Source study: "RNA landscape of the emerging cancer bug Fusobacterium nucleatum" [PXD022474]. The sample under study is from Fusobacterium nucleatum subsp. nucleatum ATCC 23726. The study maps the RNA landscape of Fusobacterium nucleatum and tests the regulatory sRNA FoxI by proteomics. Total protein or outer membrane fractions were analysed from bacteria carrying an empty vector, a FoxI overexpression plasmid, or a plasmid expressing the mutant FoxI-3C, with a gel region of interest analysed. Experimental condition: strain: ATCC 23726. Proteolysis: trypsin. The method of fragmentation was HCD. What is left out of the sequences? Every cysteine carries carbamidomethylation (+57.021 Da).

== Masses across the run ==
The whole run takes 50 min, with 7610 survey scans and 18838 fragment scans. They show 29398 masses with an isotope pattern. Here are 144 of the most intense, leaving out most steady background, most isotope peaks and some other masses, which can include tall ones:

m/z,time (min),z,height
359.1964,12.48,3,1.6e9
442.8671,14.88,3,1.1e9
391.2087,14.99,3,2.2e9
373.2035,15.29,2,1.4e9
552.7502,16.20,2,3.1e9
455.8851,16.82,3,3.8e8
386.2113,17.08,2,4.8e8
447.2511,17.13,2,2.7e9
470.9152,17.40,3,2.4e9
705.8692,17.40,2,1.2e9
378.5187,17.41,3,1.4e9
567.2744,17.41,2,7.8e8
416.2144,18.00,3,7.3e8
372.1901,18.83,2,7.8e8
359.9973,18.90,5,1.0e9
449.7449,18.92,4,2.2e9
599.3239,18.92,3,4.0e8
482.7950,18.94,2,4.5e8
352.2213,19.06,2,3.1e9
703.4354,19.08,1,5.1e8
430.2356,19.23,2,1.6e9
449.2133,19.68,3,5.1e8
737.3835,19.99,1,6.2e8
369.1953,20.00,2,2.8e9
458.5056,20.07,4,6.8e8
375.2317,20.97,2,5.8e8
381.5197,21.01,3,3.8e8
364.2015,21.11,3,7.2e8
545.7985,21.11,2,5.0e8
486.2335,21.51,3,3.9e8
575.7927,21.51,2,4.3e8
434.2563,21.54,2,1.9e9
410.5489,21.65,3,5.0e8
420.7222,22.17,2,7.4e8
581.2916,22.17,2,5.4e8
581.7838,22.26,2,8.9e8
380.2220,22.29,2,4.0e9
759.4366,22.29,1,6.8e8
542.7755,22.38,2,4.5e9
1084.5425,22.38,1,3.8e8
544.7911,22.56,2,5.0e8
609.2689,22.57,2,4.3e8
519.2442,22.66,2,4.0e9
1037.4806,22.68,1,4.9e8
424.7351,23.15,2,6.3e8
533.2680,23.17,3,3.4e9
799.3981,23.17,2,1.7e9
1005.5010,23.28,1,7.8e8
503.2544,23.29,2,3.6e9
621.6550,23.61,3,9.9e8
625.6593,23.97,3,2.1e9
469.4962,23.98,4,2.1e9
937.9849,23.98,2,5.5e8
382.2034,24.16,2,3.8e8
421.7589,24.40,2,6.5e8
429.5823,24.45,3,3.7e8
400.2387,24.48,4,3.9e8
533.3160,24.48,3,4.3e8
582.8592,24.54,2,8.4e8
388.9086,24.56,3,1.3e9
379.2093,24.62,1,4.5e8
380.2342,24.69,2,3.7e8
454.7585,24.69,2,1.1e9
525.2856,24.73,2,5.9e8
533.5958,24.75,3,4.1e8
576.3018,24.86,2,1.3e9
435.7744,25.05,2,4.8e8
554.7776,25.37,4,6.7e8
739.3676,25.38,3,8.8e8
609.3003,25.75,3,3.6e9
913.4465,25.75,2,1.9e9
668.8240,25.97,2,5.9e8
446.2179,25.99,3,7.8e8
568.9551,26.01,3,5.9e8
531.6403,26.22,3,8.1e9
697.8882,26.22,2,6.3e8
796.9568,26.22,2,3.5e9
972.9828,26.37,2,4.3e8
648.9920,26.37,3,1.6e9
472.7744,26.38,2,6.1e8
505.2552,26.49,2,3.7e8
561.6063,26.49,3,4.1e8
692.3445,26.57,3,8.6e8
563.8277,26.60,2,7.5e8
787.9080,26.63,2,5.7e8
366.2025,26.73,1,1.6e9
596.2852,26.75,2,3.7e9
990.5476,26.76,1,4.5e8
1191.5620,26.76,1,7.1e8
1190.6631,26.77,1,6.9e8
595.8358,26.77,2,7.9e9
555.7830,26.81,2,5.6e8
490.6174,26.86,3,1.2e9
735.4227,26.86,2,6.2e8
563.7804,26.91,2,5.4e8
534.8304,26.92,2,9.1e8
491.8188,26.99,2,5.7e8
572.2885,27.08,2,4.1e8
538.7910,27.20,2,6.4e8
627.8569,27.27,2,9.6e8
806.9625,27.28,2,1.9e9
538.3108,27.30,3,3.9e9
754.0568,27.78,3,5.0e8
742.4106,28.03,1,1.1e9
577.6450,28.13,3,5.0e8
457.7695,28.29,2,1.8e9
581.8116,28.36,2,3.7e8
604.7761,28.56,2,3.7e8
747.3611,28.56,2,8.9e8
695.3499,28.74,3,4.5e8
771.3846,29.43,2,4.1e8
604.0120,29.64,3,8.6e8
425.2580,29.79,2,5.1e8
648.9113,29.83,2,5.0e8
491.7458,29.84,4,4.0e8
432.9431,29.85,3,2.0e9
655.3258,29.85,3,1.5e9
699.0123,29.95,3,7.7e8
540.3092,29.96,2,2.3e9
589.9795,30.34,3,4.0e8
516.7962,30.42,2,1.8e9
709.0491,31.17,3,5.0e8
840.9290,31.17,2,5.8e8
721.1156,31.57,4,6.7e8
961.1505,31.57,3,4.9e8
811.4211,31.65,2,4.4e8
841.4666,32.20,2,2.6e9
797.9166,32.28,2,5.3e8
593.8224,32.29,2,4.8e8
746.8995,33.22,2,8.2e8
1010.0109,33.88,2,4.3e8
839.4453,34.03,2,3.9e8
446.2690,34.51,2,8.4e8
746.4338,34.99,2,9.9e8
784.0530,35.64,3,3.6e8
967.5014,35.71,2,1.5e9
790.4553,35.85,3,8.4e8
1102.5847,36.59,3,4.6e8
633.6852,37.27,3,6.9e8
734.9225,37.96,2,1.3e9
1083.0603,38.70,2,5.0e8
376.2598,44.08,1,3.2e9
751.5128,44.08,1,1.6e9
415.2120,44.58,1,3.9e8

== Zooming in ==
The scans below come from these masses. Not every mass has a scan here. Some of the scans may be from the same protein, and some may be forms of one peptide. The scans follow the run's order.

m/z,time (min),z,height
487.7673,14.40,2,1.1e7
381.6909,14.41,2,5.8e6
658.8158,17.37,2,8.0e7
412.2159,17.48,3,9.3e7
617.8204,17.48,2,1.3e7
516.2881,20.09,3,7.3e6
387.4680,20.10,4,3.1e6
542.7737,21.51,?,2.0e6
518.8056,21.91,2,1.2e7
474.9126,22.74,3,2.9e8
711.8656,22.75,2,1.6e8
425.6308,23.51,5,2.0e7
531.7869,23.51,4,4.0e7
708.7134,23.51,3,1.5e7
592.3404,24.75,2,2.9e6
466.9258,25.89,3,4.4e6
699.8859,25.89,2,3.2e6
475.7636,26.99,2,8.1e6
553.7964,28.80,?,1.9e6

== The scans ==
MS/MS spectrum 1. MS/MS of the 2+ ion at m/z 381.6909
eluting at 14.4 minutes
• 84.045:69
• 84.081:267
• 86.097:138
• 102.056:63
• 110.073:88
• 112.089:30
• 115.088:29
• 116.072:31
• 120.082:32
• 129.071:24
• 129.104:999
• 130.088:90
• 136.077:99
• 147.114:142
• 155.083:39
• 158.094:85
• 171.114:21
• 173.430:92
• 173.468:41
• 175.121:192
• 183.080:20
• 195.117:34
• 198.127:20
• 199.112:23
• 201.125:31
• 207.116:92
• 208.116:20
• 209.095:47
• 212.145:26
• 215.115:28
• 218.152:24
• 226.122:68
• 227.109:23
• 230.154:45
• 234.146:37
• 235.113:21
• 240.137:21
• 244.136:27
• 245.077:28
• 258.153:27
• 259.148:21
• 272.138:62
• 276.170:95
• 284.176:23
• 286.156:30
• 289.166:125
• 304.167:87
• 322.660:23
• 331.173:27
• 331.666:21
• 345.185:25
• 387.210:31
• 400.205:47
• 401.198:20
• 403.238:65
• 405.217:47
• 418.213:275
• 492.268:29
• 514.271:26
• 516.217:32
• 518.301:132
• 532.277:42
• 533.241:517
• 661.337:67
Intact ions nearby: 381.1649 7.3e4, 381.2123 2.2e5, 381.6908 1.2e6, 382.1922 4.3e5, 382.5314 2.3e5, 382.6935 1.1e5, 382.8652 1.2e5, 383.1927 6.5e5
Fragment assignments: 175.121 y1+ +R | 289.166 y3+ +GG | 418.213 y4+ +E | 533.241 y5+ +D | 661.337 y6+ +K | 331.173 y6++ | 230.154 b2+ +TK | 345.185 b3+ +D | 158.094 y1-NH3+ | 215.115 y2-NH3+ | 272.138 y3-NH3+ | 400.205 y4-H2O+ | 516.217 y5-NH3+ | 322.660 y6-NH3++ | 212.145 b2-H2O+ | 84.045 E-H2O immonium | 84.081 K-NH3 immonium | 102.056 E immonium | 112.089 R-NH3 immonium
Proposed peptides:
1) TKDEGGR - very high, 99%
Source protein: Elongation factor Tu (tuf, Q8R603)

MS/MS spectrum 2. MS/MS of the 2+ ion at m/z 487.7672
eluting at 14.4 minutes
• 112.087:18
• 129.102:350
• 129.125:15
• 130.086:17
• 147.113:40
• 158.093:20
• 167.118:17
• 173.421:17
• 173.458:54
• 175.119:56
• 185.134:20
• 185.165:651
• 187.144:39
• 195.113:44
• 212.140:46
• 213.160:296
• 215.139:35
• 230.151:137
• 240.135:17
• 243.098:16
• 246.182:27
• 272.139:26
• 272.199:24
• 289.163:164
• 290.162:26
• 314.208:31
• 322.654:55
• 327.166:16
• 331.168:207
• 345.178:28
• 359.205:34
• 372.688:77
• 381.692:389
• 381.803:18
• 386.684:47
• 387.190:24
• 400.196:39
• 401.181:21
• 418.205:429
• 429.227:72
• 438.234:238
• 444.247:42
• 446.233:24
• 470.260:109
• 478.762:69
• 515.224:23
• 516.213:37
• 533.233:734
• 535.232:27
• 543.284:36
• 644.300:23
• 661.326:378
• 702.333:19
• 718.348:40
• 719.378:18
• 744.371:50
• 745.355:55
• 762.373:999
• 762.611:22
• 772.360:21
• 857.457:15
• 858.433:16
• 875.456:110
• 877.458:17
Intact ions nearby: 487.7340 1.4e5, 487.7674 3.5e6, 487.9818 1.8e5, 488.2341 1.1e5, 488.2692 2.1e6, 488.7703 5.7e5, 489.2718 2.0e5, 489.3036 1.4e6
Relative to scan 1, the neutral mass is about 212.15 Da heavier. The two peak together, so the shorter may have broken off the longer in the ion source. Shared peaks include scan 1's y1+, y3+, y4+, y5+, y6+ and y6++.
Fragment assignments: 175.119 y1+ +R | 289.163 y3+ +GG | 418.205 y4+ +E | 533.233 y5+ +D | 661.326 y6+ +K | 331.168 y6++ | 762.373 y7+ +T | 381.692 y7++ | 875.456 y8+ +L | 438.234 y8++ | 213.160 b2+ +VL | 314.208 b3+ +T | 158.093 y1-NH3+ | 272.139 y3-NH3+ | 400.196 y4-H2O+ | 401.181 y4-NH3+ | 515.224 y5-H2O+ | 644.300 y6-NH3+ | 322.654 y6-NH3++ | 744.371 y7-H2O+ | 745.355 y7-NH3+ | 372.688 y7-H2O++ | 857.457 y8-H2O+ | 858.433 y8-NH3+ | 429.227 y8-H2O++ | 185.165 a2+ | 478.762 p-H2O++ | 187.144 internal-LT-CO | 212.140 internal-TK-H2O | 215.139 internal-LT | 230.151 internal-TK | 327.166 internal-TKD-H2O | 345.178 internal-TKD | 112.087 R-NH3 immonium
Proposed peptides:
1) VLTKDEGGR - very high, 99%
Source protein: Elongation factor Tu (tuf, Q8R603)

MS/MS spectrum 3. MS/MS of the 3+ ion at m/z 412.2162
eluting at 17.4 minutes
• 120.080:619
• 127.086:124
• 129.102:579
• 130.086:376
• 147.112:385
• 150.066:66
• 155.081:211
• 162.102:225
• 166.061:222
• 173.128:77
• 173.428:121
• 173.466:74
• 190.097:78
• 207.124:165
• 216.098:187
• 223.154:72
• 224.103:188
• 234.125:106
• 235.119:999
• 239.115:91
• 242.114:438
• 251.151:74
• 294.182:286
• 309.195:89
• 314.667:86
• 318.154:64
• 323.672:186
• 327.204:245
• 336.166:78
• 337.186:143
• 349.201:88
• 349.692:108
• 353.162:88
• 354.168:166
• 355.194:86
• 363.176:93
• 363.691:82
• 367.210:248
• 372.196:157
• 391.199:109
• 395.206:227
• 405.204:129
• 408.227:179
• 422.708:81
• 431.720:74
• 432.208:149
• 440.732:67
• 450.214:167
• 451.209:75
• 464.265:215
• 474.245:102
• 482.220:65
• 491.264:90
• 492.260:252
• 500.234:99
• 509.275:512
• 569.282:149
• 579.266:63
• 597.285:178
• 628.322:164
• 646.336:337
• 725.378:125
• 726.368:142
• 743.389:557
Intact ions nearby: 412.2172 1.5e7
Fragment assignments: 147.112 y1+ +K | 294.182 y2+ +F | 408.227 y3+ +N | 509.275 y4+ +T | 646.336 y5+ +H | 323.672 y5++ | 743.389 y6+ +P | 372.196 y6++ | 440.732 y7++ +H | 155.081 b2+ +PG | 242.114 b3+ +S | 355.194 b4+ +I | 492.260 b5+ +H | 726.368 b7+ +PH | 363.691 b7++ | 129.102 y1-H2O+ | 130.086 y1-NH3+ | 391.199 y3-NH3+ | 491.264 y4-H2O+ | 628.322 y5-H2O+ | 314.667 y5-H2O++ | 725.378 y6-H2O+ | 431.720 y7-H2O++ | 432.208 y7-NH3++ | 224.103 b3-H2O+ | 337.186 b4-H2O+ | 474.245 b5-H2O+ | 405.204 b8-H2O++ | 127.086 a2+ | 327.204 a4+ | 464.265 a5+ | 207.124 internal-HP-CO | 216.098 internal-TN | 235.119 internal-HP | 239.115 internal-HT | 251.151 internal-IH | 336.166 internal-PHT | 353.162 internal-HTN | 395.206 internal-GSIH | 450.214 internal-PHTN | 597.285 internal-PHTNF | 120.080 F immonium
Proposed peptides:
1) PGSIHPHTNFK - very high, 99%
Source protein: Elongation factor Tu (tuf, Q8R603)

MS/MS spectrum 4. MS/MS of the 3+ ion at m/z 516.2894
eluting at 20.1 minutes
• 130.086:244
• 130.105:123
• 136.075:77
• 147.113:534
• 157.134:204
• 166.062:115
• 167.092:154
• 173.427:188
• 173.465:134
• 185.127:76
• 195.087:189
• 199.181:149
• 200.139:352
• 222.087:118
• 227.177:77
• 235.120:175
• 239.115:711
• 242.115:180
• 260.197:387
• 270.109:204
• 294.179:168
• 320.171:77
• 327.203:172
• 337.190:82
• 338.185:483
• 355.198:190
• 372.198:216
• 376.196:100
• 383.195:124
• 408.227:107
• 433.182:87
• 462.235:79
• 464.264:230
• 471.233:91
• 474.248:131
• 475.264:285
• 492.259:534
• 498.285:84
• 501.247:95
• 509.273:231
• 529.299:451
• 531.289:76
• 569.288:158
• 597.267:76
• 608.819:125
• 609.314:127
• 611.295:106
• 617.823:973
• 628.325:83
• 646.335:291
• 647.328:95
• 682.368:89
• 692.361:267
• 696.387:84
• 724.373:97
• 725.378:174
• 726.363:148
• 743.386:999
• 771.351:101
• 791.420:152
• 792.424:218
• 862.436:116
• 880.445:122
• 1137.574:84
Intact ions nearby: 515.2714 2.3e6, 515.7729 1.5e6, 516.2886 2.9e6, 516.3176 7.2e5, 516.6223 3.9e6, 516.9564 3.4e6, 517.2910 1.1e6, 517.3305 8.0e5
Against scan 3, the neutral mass is about 312.22 Da heavier. Recurring here: scan 3's y1+, y2+, y3+, y4+, y5+, y6+ and y6++.
Fragment assignments: 147.113 y1+ +K | 294.179 y2+ +F | 408.227 y3+ +N | 509.273 y4+ +T | 646.335 y5+ +H | 743.386 y6+ +P | 372.198 y6++ | 880.445 y7+ +H | 1137.574 y10+ +GSI | 569.288 y10++ | 617.823 y11++ +P | 185.127 b2+ +LA | 130.086 y1-NH3+ | 628.325 y5-H2O+ | 725.378 y6-H2O+ | 726.363 y6-NH3+ | 862.436 y7-H2O+ | 608.819 y11-H2O++ | 609.314 y11-NH3++ | 692.361 b13-NH3++ | 157.134 a2+ | 200.139 internal-AK | 235.120 internal-HP | 239.115 internal-HT | 242.115 internal-PGS | 320.171 internal-SIH-H2O | 338.185 internal-SIH | 355.198 internal-PGSI | 492.259 internal-PGSIH
Proposed peptides:
1) LAKPGSIHPHTNFK - very high, 99%
Source protein: Elongation factor Tu (tuf, Q8R603)

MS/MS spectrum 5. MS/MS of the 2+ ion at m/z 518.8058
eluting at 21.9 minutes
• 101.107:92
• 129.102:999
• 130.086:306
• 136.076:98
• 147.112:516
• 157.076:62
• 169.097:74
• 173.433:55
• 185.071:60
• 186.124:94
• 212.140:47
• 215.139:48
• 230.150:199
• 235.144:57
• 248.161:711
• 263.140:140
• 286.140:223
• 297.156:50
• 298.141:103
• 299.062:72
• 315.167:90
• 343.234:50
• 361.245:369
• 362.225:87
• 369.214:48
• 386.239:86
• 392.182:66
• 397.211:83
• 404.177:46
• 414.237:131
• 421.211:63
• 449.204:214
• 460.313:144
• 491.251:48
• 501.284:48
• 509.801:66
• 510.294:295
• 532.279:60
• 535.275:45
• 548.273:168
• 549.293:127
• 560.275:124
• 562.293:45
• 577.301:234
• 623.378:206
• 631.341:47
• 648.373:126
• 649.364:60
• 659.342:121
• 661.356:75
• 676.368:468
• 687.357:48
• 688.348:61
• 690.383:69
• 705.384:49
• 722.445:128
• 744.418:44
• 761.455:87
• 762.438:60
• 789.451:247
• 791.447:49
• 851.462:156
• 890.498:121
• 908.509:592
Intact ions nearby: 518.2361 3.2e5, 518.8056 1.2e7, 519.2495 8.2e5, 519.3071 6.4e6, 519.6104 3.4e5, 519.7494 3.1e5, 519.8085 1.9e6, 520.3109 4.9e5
Fragment assignments: 147.112 y1+ +K | 248.161 y2+ +T | 361.245 y3+ +L | 460.313 y4+ +V | 623.378 y5+ +Y | 722.445 y6+ +V | 908.509 y8+ +GE | 186.124 b2+ +KG | 315.167 b3+ +E | 414.237 b4+ +V | 577.301 b5+ +Y | 676.368 b6+ +V | 789.451 b7+ +L | 890.498 b8+ +T | 129.102 y1-H2O+ | 130.086 y1-NH3+ | 230.150 y2-H2O+ | 343.234 y3-H2O+ | 169.097 b2-NH3+ | 297.156 b3-H2O+ | 298.141 b3-NH3+ | 397.211 b4-NH3+ | 560.275 b5-NH3+ | 659.342 b6-NH3+ | 101.107 a1+ | 386.239 a4+ | 648.373 a6+ | 761.455 a7+ | 509.801 p-H2O++ | 510.294 p-NH3++ | 215.139 internal-LT | 235.144 internal-VY-CO | 263.140 internal-VY | 286.140 internal-GEV | 392.182 internal-EVY | 449.204 internal-GEVY | 491.251 internal-EVYV | 136.076 Y immonium
Proposed peptides:
1) KGEVYVLTK - very high, 99%
Source protein: Elongation factor Tu (tuf, Q8R603)

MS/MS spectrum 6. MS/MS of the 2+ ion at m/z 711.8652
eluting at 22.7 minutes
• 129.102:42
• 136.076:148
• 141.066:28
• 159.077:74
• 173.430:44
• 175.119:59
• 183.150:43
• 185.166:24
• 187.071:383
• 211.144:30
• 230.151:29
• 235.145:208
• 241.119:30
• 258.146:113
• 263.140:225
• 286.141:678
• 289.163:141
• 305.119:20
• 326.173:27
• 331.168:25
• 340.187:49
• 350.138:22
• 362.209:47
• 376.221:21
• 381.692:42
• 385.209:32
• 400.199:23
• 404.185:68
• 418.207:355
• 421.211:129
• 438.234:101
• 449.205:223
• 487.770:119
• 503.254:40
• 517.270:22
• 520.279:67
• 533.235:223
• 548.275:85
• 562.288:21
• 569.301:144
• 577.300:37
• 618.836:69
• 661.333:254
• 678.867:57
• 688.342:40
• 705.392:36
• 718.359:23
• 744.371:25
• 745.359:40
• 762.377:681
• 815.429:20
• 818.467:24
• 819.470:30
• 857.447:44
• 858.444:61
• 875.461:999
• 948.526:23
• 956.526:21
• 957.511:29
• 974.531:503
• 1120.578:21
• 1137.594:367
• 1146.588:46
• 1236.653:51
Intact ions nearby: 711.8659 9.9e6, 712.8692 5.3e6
Relative to scan 2, this peptide measures about 448.20 Da heavier. Shared peaks include scan 2's y4+, y5+, y6+, y6++, y7+, y7++, y8+ and y8++.
Fragment assignments: 175.119 y1+ +R | 289.163 y3+ +GG | 418.207 y4+ +E | 533.235 y5+ +D | 661.333 y6+ +K | 331.168 y6++ | 762.377 y7+ +T | 381.692 y7++ | 875.461 y8+ +L | 438.234 y8++ | 974.531 y9+ +V | 487.770 y9++ | 1137.594 y10+ +Y | 569.301 y10++ | 1236.653 y11+ +V | 618.836 y11++ | 187.071 b2+ +GE | 286.141 b3+ +V | 449.205 b4+ +Y | 548.275 b5+ +V | 400.199 y4-H2O+ | 744.371 y7-H2O+ | 857.447 y8-H2O+ | 956.526 y9-H2O+ | 957.511 y9-NH3+ | 1120.578 y10-NH3+ | 159.077 a2+ | 258.146 a3+ | 421.211 a4+ | 520.279 a5+ | 230.151 internal-TK | 235.145 internal-VY-CO | 263.140 internal-VY | 362.209 internal-VYV | 136.076 Y immonium
Proposed peptides:
1) GEVYVLTKDEGGR - very high, 99%
Source protein: Elongation factor Tu (tuf, Q8R603)

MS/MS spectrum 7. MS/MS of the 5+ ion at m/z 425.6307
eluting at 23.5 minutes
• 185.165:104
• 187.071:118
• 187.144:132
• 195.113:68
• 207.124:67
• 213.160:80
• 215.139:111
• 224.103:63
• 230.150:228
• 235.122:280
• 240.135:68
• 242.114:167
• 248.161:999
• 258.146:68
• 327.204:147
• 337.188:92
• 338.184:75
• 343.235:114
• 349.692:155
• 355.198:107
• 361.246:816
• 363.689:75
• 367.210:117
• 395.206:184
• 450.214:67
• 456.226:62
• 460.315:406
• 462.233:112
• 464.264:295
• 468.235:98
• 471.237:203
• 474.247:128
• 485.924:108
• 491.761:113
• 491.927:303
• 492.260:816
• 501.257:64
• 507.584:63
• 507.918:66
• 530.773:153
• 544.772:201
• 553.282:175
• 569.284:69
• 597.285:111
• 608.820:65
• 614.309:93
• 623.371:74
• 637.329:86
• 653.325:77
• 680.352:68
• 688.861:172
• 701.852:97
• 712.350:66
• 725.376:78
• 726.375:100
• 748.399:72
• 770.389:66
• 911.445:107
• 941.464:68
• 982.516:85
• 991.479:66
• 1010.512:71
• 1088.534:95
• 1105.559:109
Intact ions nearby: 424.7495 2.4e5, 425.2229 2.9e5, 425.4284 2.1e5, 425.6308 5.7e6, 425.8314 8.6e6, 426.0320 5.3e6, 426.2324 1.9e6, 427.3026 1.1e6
Compared with scan 3, this peptide measures about 889.49 Da heavier. Recurring here: scan 3's b3+, b4+, b5+, b7+ and b7++.
Fragment assignments: 248.161 y2+ +TK | 361.246 y3+ +L | 460.315 y4+ +V | 623.371 y5+ +Y | 242.114 b3+ +PGS | 355.198 b4+ +I | 492.260 b5+ +H | 726.375 b7+ +PH | 363.689 b7++ | 941.464 b9+ +TN | 471.237 b9++ | 1088.534 b10+ +F | 544.772 b10++ | 608.820 b11++ +K | 637.329 b12++ +G | 701.852 b13++ +E | 468.235 b13+++ | 501.257 b14+++ +V | 230.150 y2-H2O+ | 343.235 y3-H2O+ | 224.103 b3-H2O+ | 337.188 b4-H2O+ | 474.247 b5-H2O+ | 462.233 b9-H2O++ | 327.204 a4+ | 464.264 a5+ | 185.165 internal-VL-CO | 187.071 internal-GE | 187.144 internal-LT-CO | 207.124 internal-HP-CO | 213.160 internal-VL | 215.139 internal-LT | 235.122 internal-HP | 240.135 internal-GSI-H2O | 258.146 internal-GSI | 338.184 internal-SIH | 395.206 internal-GSIH | 450.214 internal-PHTN | 597.285 internal-PHTNF | 725.376 internal-PHTNFK
Proposed peptides:
1) PGSIHPHTNFKGEVYVLTK - very high, 99%
Source protein: Elongation factor Tu (tuf, Q8R603)

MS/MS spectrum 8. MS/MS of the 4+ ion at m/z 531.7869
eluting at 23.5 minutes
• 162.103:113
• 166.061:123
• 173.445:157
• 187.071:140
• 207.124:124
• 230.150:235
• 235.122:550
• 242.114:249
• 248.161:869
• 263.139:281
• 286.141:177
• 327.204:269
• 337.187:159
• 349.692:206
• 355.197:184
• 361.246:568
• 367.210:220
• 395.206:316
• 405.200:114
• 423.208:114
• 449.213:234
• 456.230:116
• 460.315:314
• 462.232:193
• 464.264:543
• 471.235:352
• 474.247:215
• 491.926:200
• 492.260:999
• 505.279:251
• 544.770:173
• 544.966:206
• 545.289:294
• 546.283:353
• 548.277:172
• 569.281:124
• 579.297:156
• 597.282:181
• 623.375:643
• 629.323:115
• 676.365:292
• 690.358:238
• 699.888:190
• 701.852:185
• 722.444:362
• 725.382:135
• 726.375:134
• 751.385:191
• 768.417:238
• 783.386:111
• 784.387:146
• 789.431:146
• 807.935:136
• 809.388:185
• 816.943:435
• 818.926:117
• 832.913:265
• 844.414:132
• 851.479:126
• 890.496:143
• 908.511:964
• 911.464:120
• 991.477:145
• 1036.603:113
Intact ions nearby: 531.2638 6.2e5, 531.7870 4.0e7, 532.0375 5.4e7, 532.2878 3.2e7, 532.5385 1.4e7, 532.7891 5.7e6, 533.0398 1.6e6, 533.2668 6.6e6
The same neutral mass as scan 7, at another charge and at about the same time. Recurring here: scan 7's b7+, b9++, b10++, b13++, y2+, y3+, y4+ and y5+.
Fragment assignments: 248.161 y2+ +TK | 361.246 y3+ +L | 460.315 y4+ +V | 623.375 y5+ +Y | 722.444 y6+ +V | 908.511 y8+ +GE | 1036.603 y9+ +K | 699.888 y12++ +TNF | 768.417 y13++ +H | 816.943 y14++ +P | 544.966 y14+++ | 676.365 y18+++ | 242.114 b3+ +PGS | 355.197 b4+ +I | 492.260 b5+ +H | 726.375 b7+ +PH | 471.235 b9++ +TN | 544.770 b10++ +F | 701.852 b13++ +KGE | 751.385 b14++ +V | 832.913 b15++ +Y | 230.150 y2-H2O+ | 890.496 y8-H2O+ | 807.935 y14-H2O++ | 337.187 b4-H2O+ | 474.247 b5-H2O+ | 462.232 b9-H2O++ | 327.204 a4+ | 464.264 a5+ | 187.071 internal-GE | 207.124 internal-HP-CO | 235.122 internal-HP | 263.139 internal-VY | 286.141 internal-GEV | 395.206 internal-GSIH | 597.282 internal-PHTNF
Proposed peptides:
1) PGSIHPHTNFKGEVYVLTK - very high, 99%
Source protein: Elongation factor Tu (tuf, Q8R603)

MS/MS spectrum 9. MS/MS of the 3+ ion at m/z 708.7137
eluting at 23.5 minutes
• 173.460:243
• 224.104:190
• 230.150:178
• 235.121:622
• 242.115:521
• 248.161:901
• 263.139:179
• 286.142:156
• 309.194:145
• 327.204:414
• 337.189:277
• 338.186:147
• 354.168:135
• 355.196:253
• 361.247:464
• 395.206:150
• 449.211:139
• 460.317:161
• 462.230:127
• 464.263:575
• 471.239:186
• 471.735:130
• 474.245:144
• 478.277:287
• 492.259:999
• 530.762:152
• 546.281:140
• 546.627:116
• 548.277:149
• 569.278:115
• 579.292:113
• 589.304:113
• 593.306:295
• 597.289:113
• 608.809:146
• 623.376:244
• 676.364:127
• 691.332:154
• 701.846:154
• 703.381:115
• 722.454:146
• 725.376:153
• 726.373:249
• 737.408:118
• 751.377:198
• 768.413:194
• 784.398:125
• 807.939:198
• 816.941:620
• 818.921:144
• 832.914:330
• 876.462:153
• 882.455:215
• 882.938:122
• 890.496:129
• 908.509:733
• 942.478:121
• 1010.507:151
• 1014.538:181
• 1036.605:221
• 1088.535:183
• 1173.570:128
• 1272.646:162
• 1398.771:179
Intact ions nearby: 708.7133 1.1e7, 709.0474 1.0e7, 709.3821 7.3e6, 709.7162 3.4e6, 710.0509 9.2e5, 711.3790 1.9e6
The same neutral mass as scan 8, in a different charge state and at about the same time. The peaks in common include scan 8's y4+, y5+, y6+, y8+, y9+, y13++, y14++ and y18+++.
Fragment assignments: 248.161 y2+ +TK | 361.247 y3+ +L | 460.317 y4+ +V | 623.376 y5+ +Y | 722.454 y6+ +V | 908.509 y8+ +GE | 1036.605 y9+ +K | 1398.771 y12+ +TNF | 768.413 y13++ +H | 816.941 y14++ +P | 676.364 y18+++ | 242.115 b3+ +PGS | 355.196 b4+ +I | 492.259 b5+ +H | 589.304 b6+ +P | 726.373 b7+ +H | 471.239 b9++ +TN | 1088.535 b10+ +F | 608.809 b11++ +K | 701.846 b13++ +GE | 751.377 b14++ +V | 832.914 b15++ +Y | 882.455 b16++ +V | 230.150 y2-H2O+ | 890.496 y8-H2O+ | 807.939 y14-H2O++ | 876.462 y15-H2O++ | 224.104 b3-H2O+ | 337.189 b4-H2O+ | 474.245 b5-H2O+ | 462.230 b9-H2O++ | 327.204 a4+ | 464.263 a5+ | 235.121 internal-HP | 263.139 internal-VY | 286.142 internal-GEV | 338.186 internal-SIH | 395.206 internal-GSIH | 725.376 internal-PHTNFK
Proposed peptides:
1) PGSIHPHTNFKGEVYVLTK - very high, 99%
Source protein: Elongation factor Tu (tuf, Q8R603)

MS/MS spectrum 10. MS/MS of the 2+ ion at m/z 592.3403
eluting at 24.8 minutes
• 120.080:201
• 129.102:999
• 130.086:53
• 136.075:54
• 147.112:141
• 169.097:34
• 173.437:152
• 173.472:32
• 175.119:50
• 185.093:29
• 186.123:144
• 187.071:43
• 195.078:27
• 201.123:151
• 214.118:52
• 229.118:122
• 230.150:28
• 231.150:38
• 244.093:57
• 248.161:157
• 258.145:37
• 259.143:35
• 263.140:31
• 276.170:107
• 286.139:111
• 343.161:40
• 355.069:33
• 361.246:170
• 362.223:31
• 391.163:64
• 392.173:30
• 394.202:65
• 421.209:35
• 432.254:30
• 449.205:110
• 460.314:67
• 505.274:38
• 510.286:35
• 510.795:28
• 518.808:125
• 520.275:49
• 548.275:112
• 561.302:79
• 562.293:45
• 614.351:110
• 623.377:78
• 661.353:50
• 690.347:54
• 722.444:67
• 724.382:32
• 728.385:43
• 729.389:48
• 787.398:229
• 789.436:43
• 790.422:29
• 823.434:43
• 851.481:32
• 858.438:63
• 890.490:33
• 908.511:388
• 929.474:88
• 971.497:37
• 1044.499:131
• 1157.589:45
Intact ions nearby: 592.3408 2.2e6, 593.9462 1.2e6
Against scan 5, this peptide measures about 147.07 Da heavier. The peaks in common include that scan's y1+, y2+, y3+, y4+, y5+, y6+ and y8+. Moved by the same mass: that scan's b4+ to 561.302 (b5+ here), b6+ to 823.434 (b7+ here).
Fragment assignments: 147.112 y1+ +K | 248.161 y2+ +T | 361.246 y3+ +L | 460.314 y4+ +V | 623.377 y5+ +Y | 722.444 y6+ +V | 851.481 y7+ +E | 908.511 y8+ +G | 518.808 y9++ +K | 276.170 b2+ +FK | 561.302 b5+ +GEV | 823.434 b7+ +YV | 129.102 y1-H2O+ | 130.086 y1-NH3+ | 230.150 y2-H2O+ | 890.490 y8-H2O+ | 259.143 b2-NH3+ | 510.286 b9-H2O++ | 286.139 internal-GEV | 449.205 internal-GEVY | 120.080 F immonium | 136.075 Y immonium
Proposed peptides:
1) FKGEVYVLTK - very high, 99%
Source protein: Elongation factor Tu (tuf, Q8R603)

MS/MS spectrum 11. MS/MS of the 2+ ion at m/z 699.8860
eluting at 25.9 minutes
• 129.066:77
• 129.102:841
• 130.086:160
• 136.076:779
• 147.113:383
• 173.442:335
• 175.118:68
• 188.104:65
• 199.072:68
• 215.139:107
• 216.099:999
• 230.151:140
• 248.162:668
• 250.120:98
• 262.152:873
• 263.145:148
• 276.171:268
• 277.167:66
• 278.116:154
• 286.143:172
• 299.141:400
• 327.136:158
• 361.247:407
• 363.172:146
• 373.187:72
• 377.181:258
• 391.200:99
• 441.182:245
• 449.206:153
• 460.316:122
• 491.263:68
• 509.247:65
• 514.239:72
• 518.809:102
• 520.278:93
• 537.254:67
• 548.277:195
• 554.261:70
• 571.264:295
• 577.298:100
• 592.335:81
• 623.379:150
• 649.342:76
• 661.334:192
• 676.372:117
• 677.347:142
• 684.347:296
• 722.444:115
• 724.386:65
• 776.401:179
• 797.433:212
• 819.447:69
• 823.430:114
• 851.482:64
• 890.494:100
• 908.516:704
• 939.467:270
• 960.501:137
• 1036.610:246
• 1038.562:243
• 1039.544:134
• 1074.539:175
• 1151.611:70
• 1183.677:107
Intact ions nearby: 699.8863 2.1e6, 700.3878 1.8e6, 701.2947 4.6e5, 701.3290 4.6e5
Compared with scan 10, this peptide measures about 215.09 Da heavier. The peaks in common include scan 10's y2+, y3+, y4+, y5+, y6+, y7+, y8+ and y9++. Moved by the same mass: that scan's b2+ to 491.263 (b4+ here), b5+ to 776.401 (b7+ here).
Fragment assignments: 147.113 y1+ +K | 248.162 y2+ +T | 361.247 y3+ +L | 460.316 y4+ +V | 623.379 y5+ +Y | 722.444 y6+ +V | 851.482 y7+ +E | 908.516 y8+ +G | 1036.610 y9+ +K | 518.809 y9++ | 1183.677 y10+ +F | 592.335 y10++ | 216.099 b2+ +TN | 363.172 b3+ +F | 491.263 b4+ +K | 548.277 b5+ +G | 776.401 b7+ +EV | 939.467 b8+ +Y | 1151.611 b10+ +VL | 129.102 y1-H2O+ | 130.086 y1-NH3+ | 230.151 y2-H2O+ | 890.494 y8-H2O+ | 199.072 b2-NH3+ | 188.104 a2+ | 215.139 internal-LT | 276.171 internal-FK | 286.143 internal-GEV | 449.206 internal-GEVY | 136.076 Y immonium
Proposed peptides:
1) TNFKGEVYVLTK - very high, 99%
Source protein: Elongation factor Tu (tuf, Q8R603)

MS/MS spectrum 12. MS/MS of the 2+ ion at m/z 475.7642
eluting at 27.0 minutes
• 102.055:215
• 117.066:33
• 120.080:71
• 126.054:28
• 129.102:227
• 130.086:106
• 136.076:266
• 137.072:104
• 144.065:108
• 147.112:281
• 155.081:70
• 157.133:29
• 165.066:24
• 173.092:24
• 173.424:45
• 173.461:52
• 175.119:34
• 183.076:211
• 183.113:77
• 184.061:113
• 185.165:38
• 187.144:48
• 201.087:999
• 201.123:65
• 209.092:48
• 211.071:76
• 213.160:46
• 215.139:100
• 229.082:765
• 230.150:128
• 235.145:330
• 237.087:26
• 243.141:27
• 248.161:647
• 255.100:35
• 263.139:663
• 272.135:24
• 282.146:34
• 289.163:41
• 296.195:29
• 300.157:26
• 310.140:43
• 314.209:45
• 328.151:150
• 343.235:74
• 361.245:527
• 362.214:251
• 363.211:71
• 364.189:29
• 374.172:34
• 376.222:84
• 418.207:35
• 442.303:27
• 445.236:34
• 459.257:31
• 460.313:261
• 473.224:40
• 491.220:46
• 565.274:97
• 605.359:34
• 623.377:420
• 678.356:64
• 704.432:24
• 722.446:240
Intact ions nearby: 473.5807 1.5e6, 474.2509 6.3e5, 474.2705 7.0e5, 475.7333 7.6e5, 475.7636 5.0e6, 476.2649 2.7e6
Compared with scan 5, this peptide measures about 86.08 Da lighter. The peaks in common include that scan's y1+, y2+, y3+, y4+, y5+ and y6+. Moved by the same mass: scan 5's b3+ to 229.082 (b2+ here), b4+ to 328.151 (b3+ here).
Fragment assignments: 147.112 y1+ +K | 248.161 y2+ +T | 361.245 y3+ +L | 460.313 y4+ +V | 623.377 y5+ +Y | 722.446 y6+ +V | 229.082 b2+ +(ac)-GE | 328.151 b3+ +V | 129.102 y1-H2O+ | 130.086 y1-NH3+ | 230.150 y2-H2O+ | 343.235 y3-H2O+ | 442.303 y4-H2O+ | 704.432 y6-H2O+ | 211.071 b2-H2O+ | 310.140 b3-H2O+ | 201.087 a2+ | 300.157 a3+ | 185.165 internal-VL-CO | 187.144 internal-LT-CO | 213.160 internal-VL | 215.139 internal-LT | 235.145 internal-VY-CO | 263.139 internal-VY | 296.195 internal-VLT-H2O | 314.209 internal-VLT | 376.222 internal-YVL | 102.055 E immonium | 136.076 Y immonium
Proposed peptides:
1) (ac)-GEVYVLTK - high, 85%
2) another sequence or form - very low, 15%
Source protein: Elongation factor Tu (tuf, Q8R603)

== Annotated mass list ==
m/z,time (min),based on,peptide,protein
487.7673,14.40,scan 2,VLTKDEGGR,tuf
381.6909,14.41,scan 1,TKDEGGR,tuf
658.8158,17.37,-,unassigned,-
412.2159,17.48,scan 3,PGSIHPHTNFK,tuf
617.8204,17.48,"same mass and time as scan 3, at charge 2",PGSIHPHTNFK,tuf
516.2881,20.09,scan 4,LAKPGSIHPHTNFK,tuf
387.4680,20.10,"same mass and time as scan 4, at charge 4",LAKPGSIHPHTNFK,tuf
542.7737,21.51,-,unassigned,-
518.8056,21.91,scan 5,KGEVYVLTK,tuf
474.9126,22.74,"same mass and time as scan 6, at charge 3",GEVYVLTKDEGGR,tuf
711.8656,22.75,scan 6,GEVYVLTKDEGGR,tuf
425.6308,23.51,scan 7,PGSIHPHTNFKGEVYVLTK,tuf
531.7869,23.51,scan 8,PGSIHPHTNFKGEVYVLTK,tuf
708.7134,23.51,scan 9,PGSIHPHTNFKGEVYVLTK,tuf
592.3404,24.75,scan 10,FKGEVYVLTK,tuf
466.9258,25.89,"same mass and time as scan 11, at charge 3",TNFKGEVYVLTK,tuf
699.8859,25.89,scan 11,TNFKGEVYVLTK,tuf
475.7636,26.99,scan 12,(ac)-GEVYVLTK,tuf
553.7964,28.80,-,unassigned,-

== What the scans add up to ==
- Scans 1, 2, 3, 4, 5, 6, 7, 8, 9, 10, 11 and 12: 10 peptides of Elongation factor Tu (tuf, Q8R603). These scans cover residues 293-319 of its 394 residues.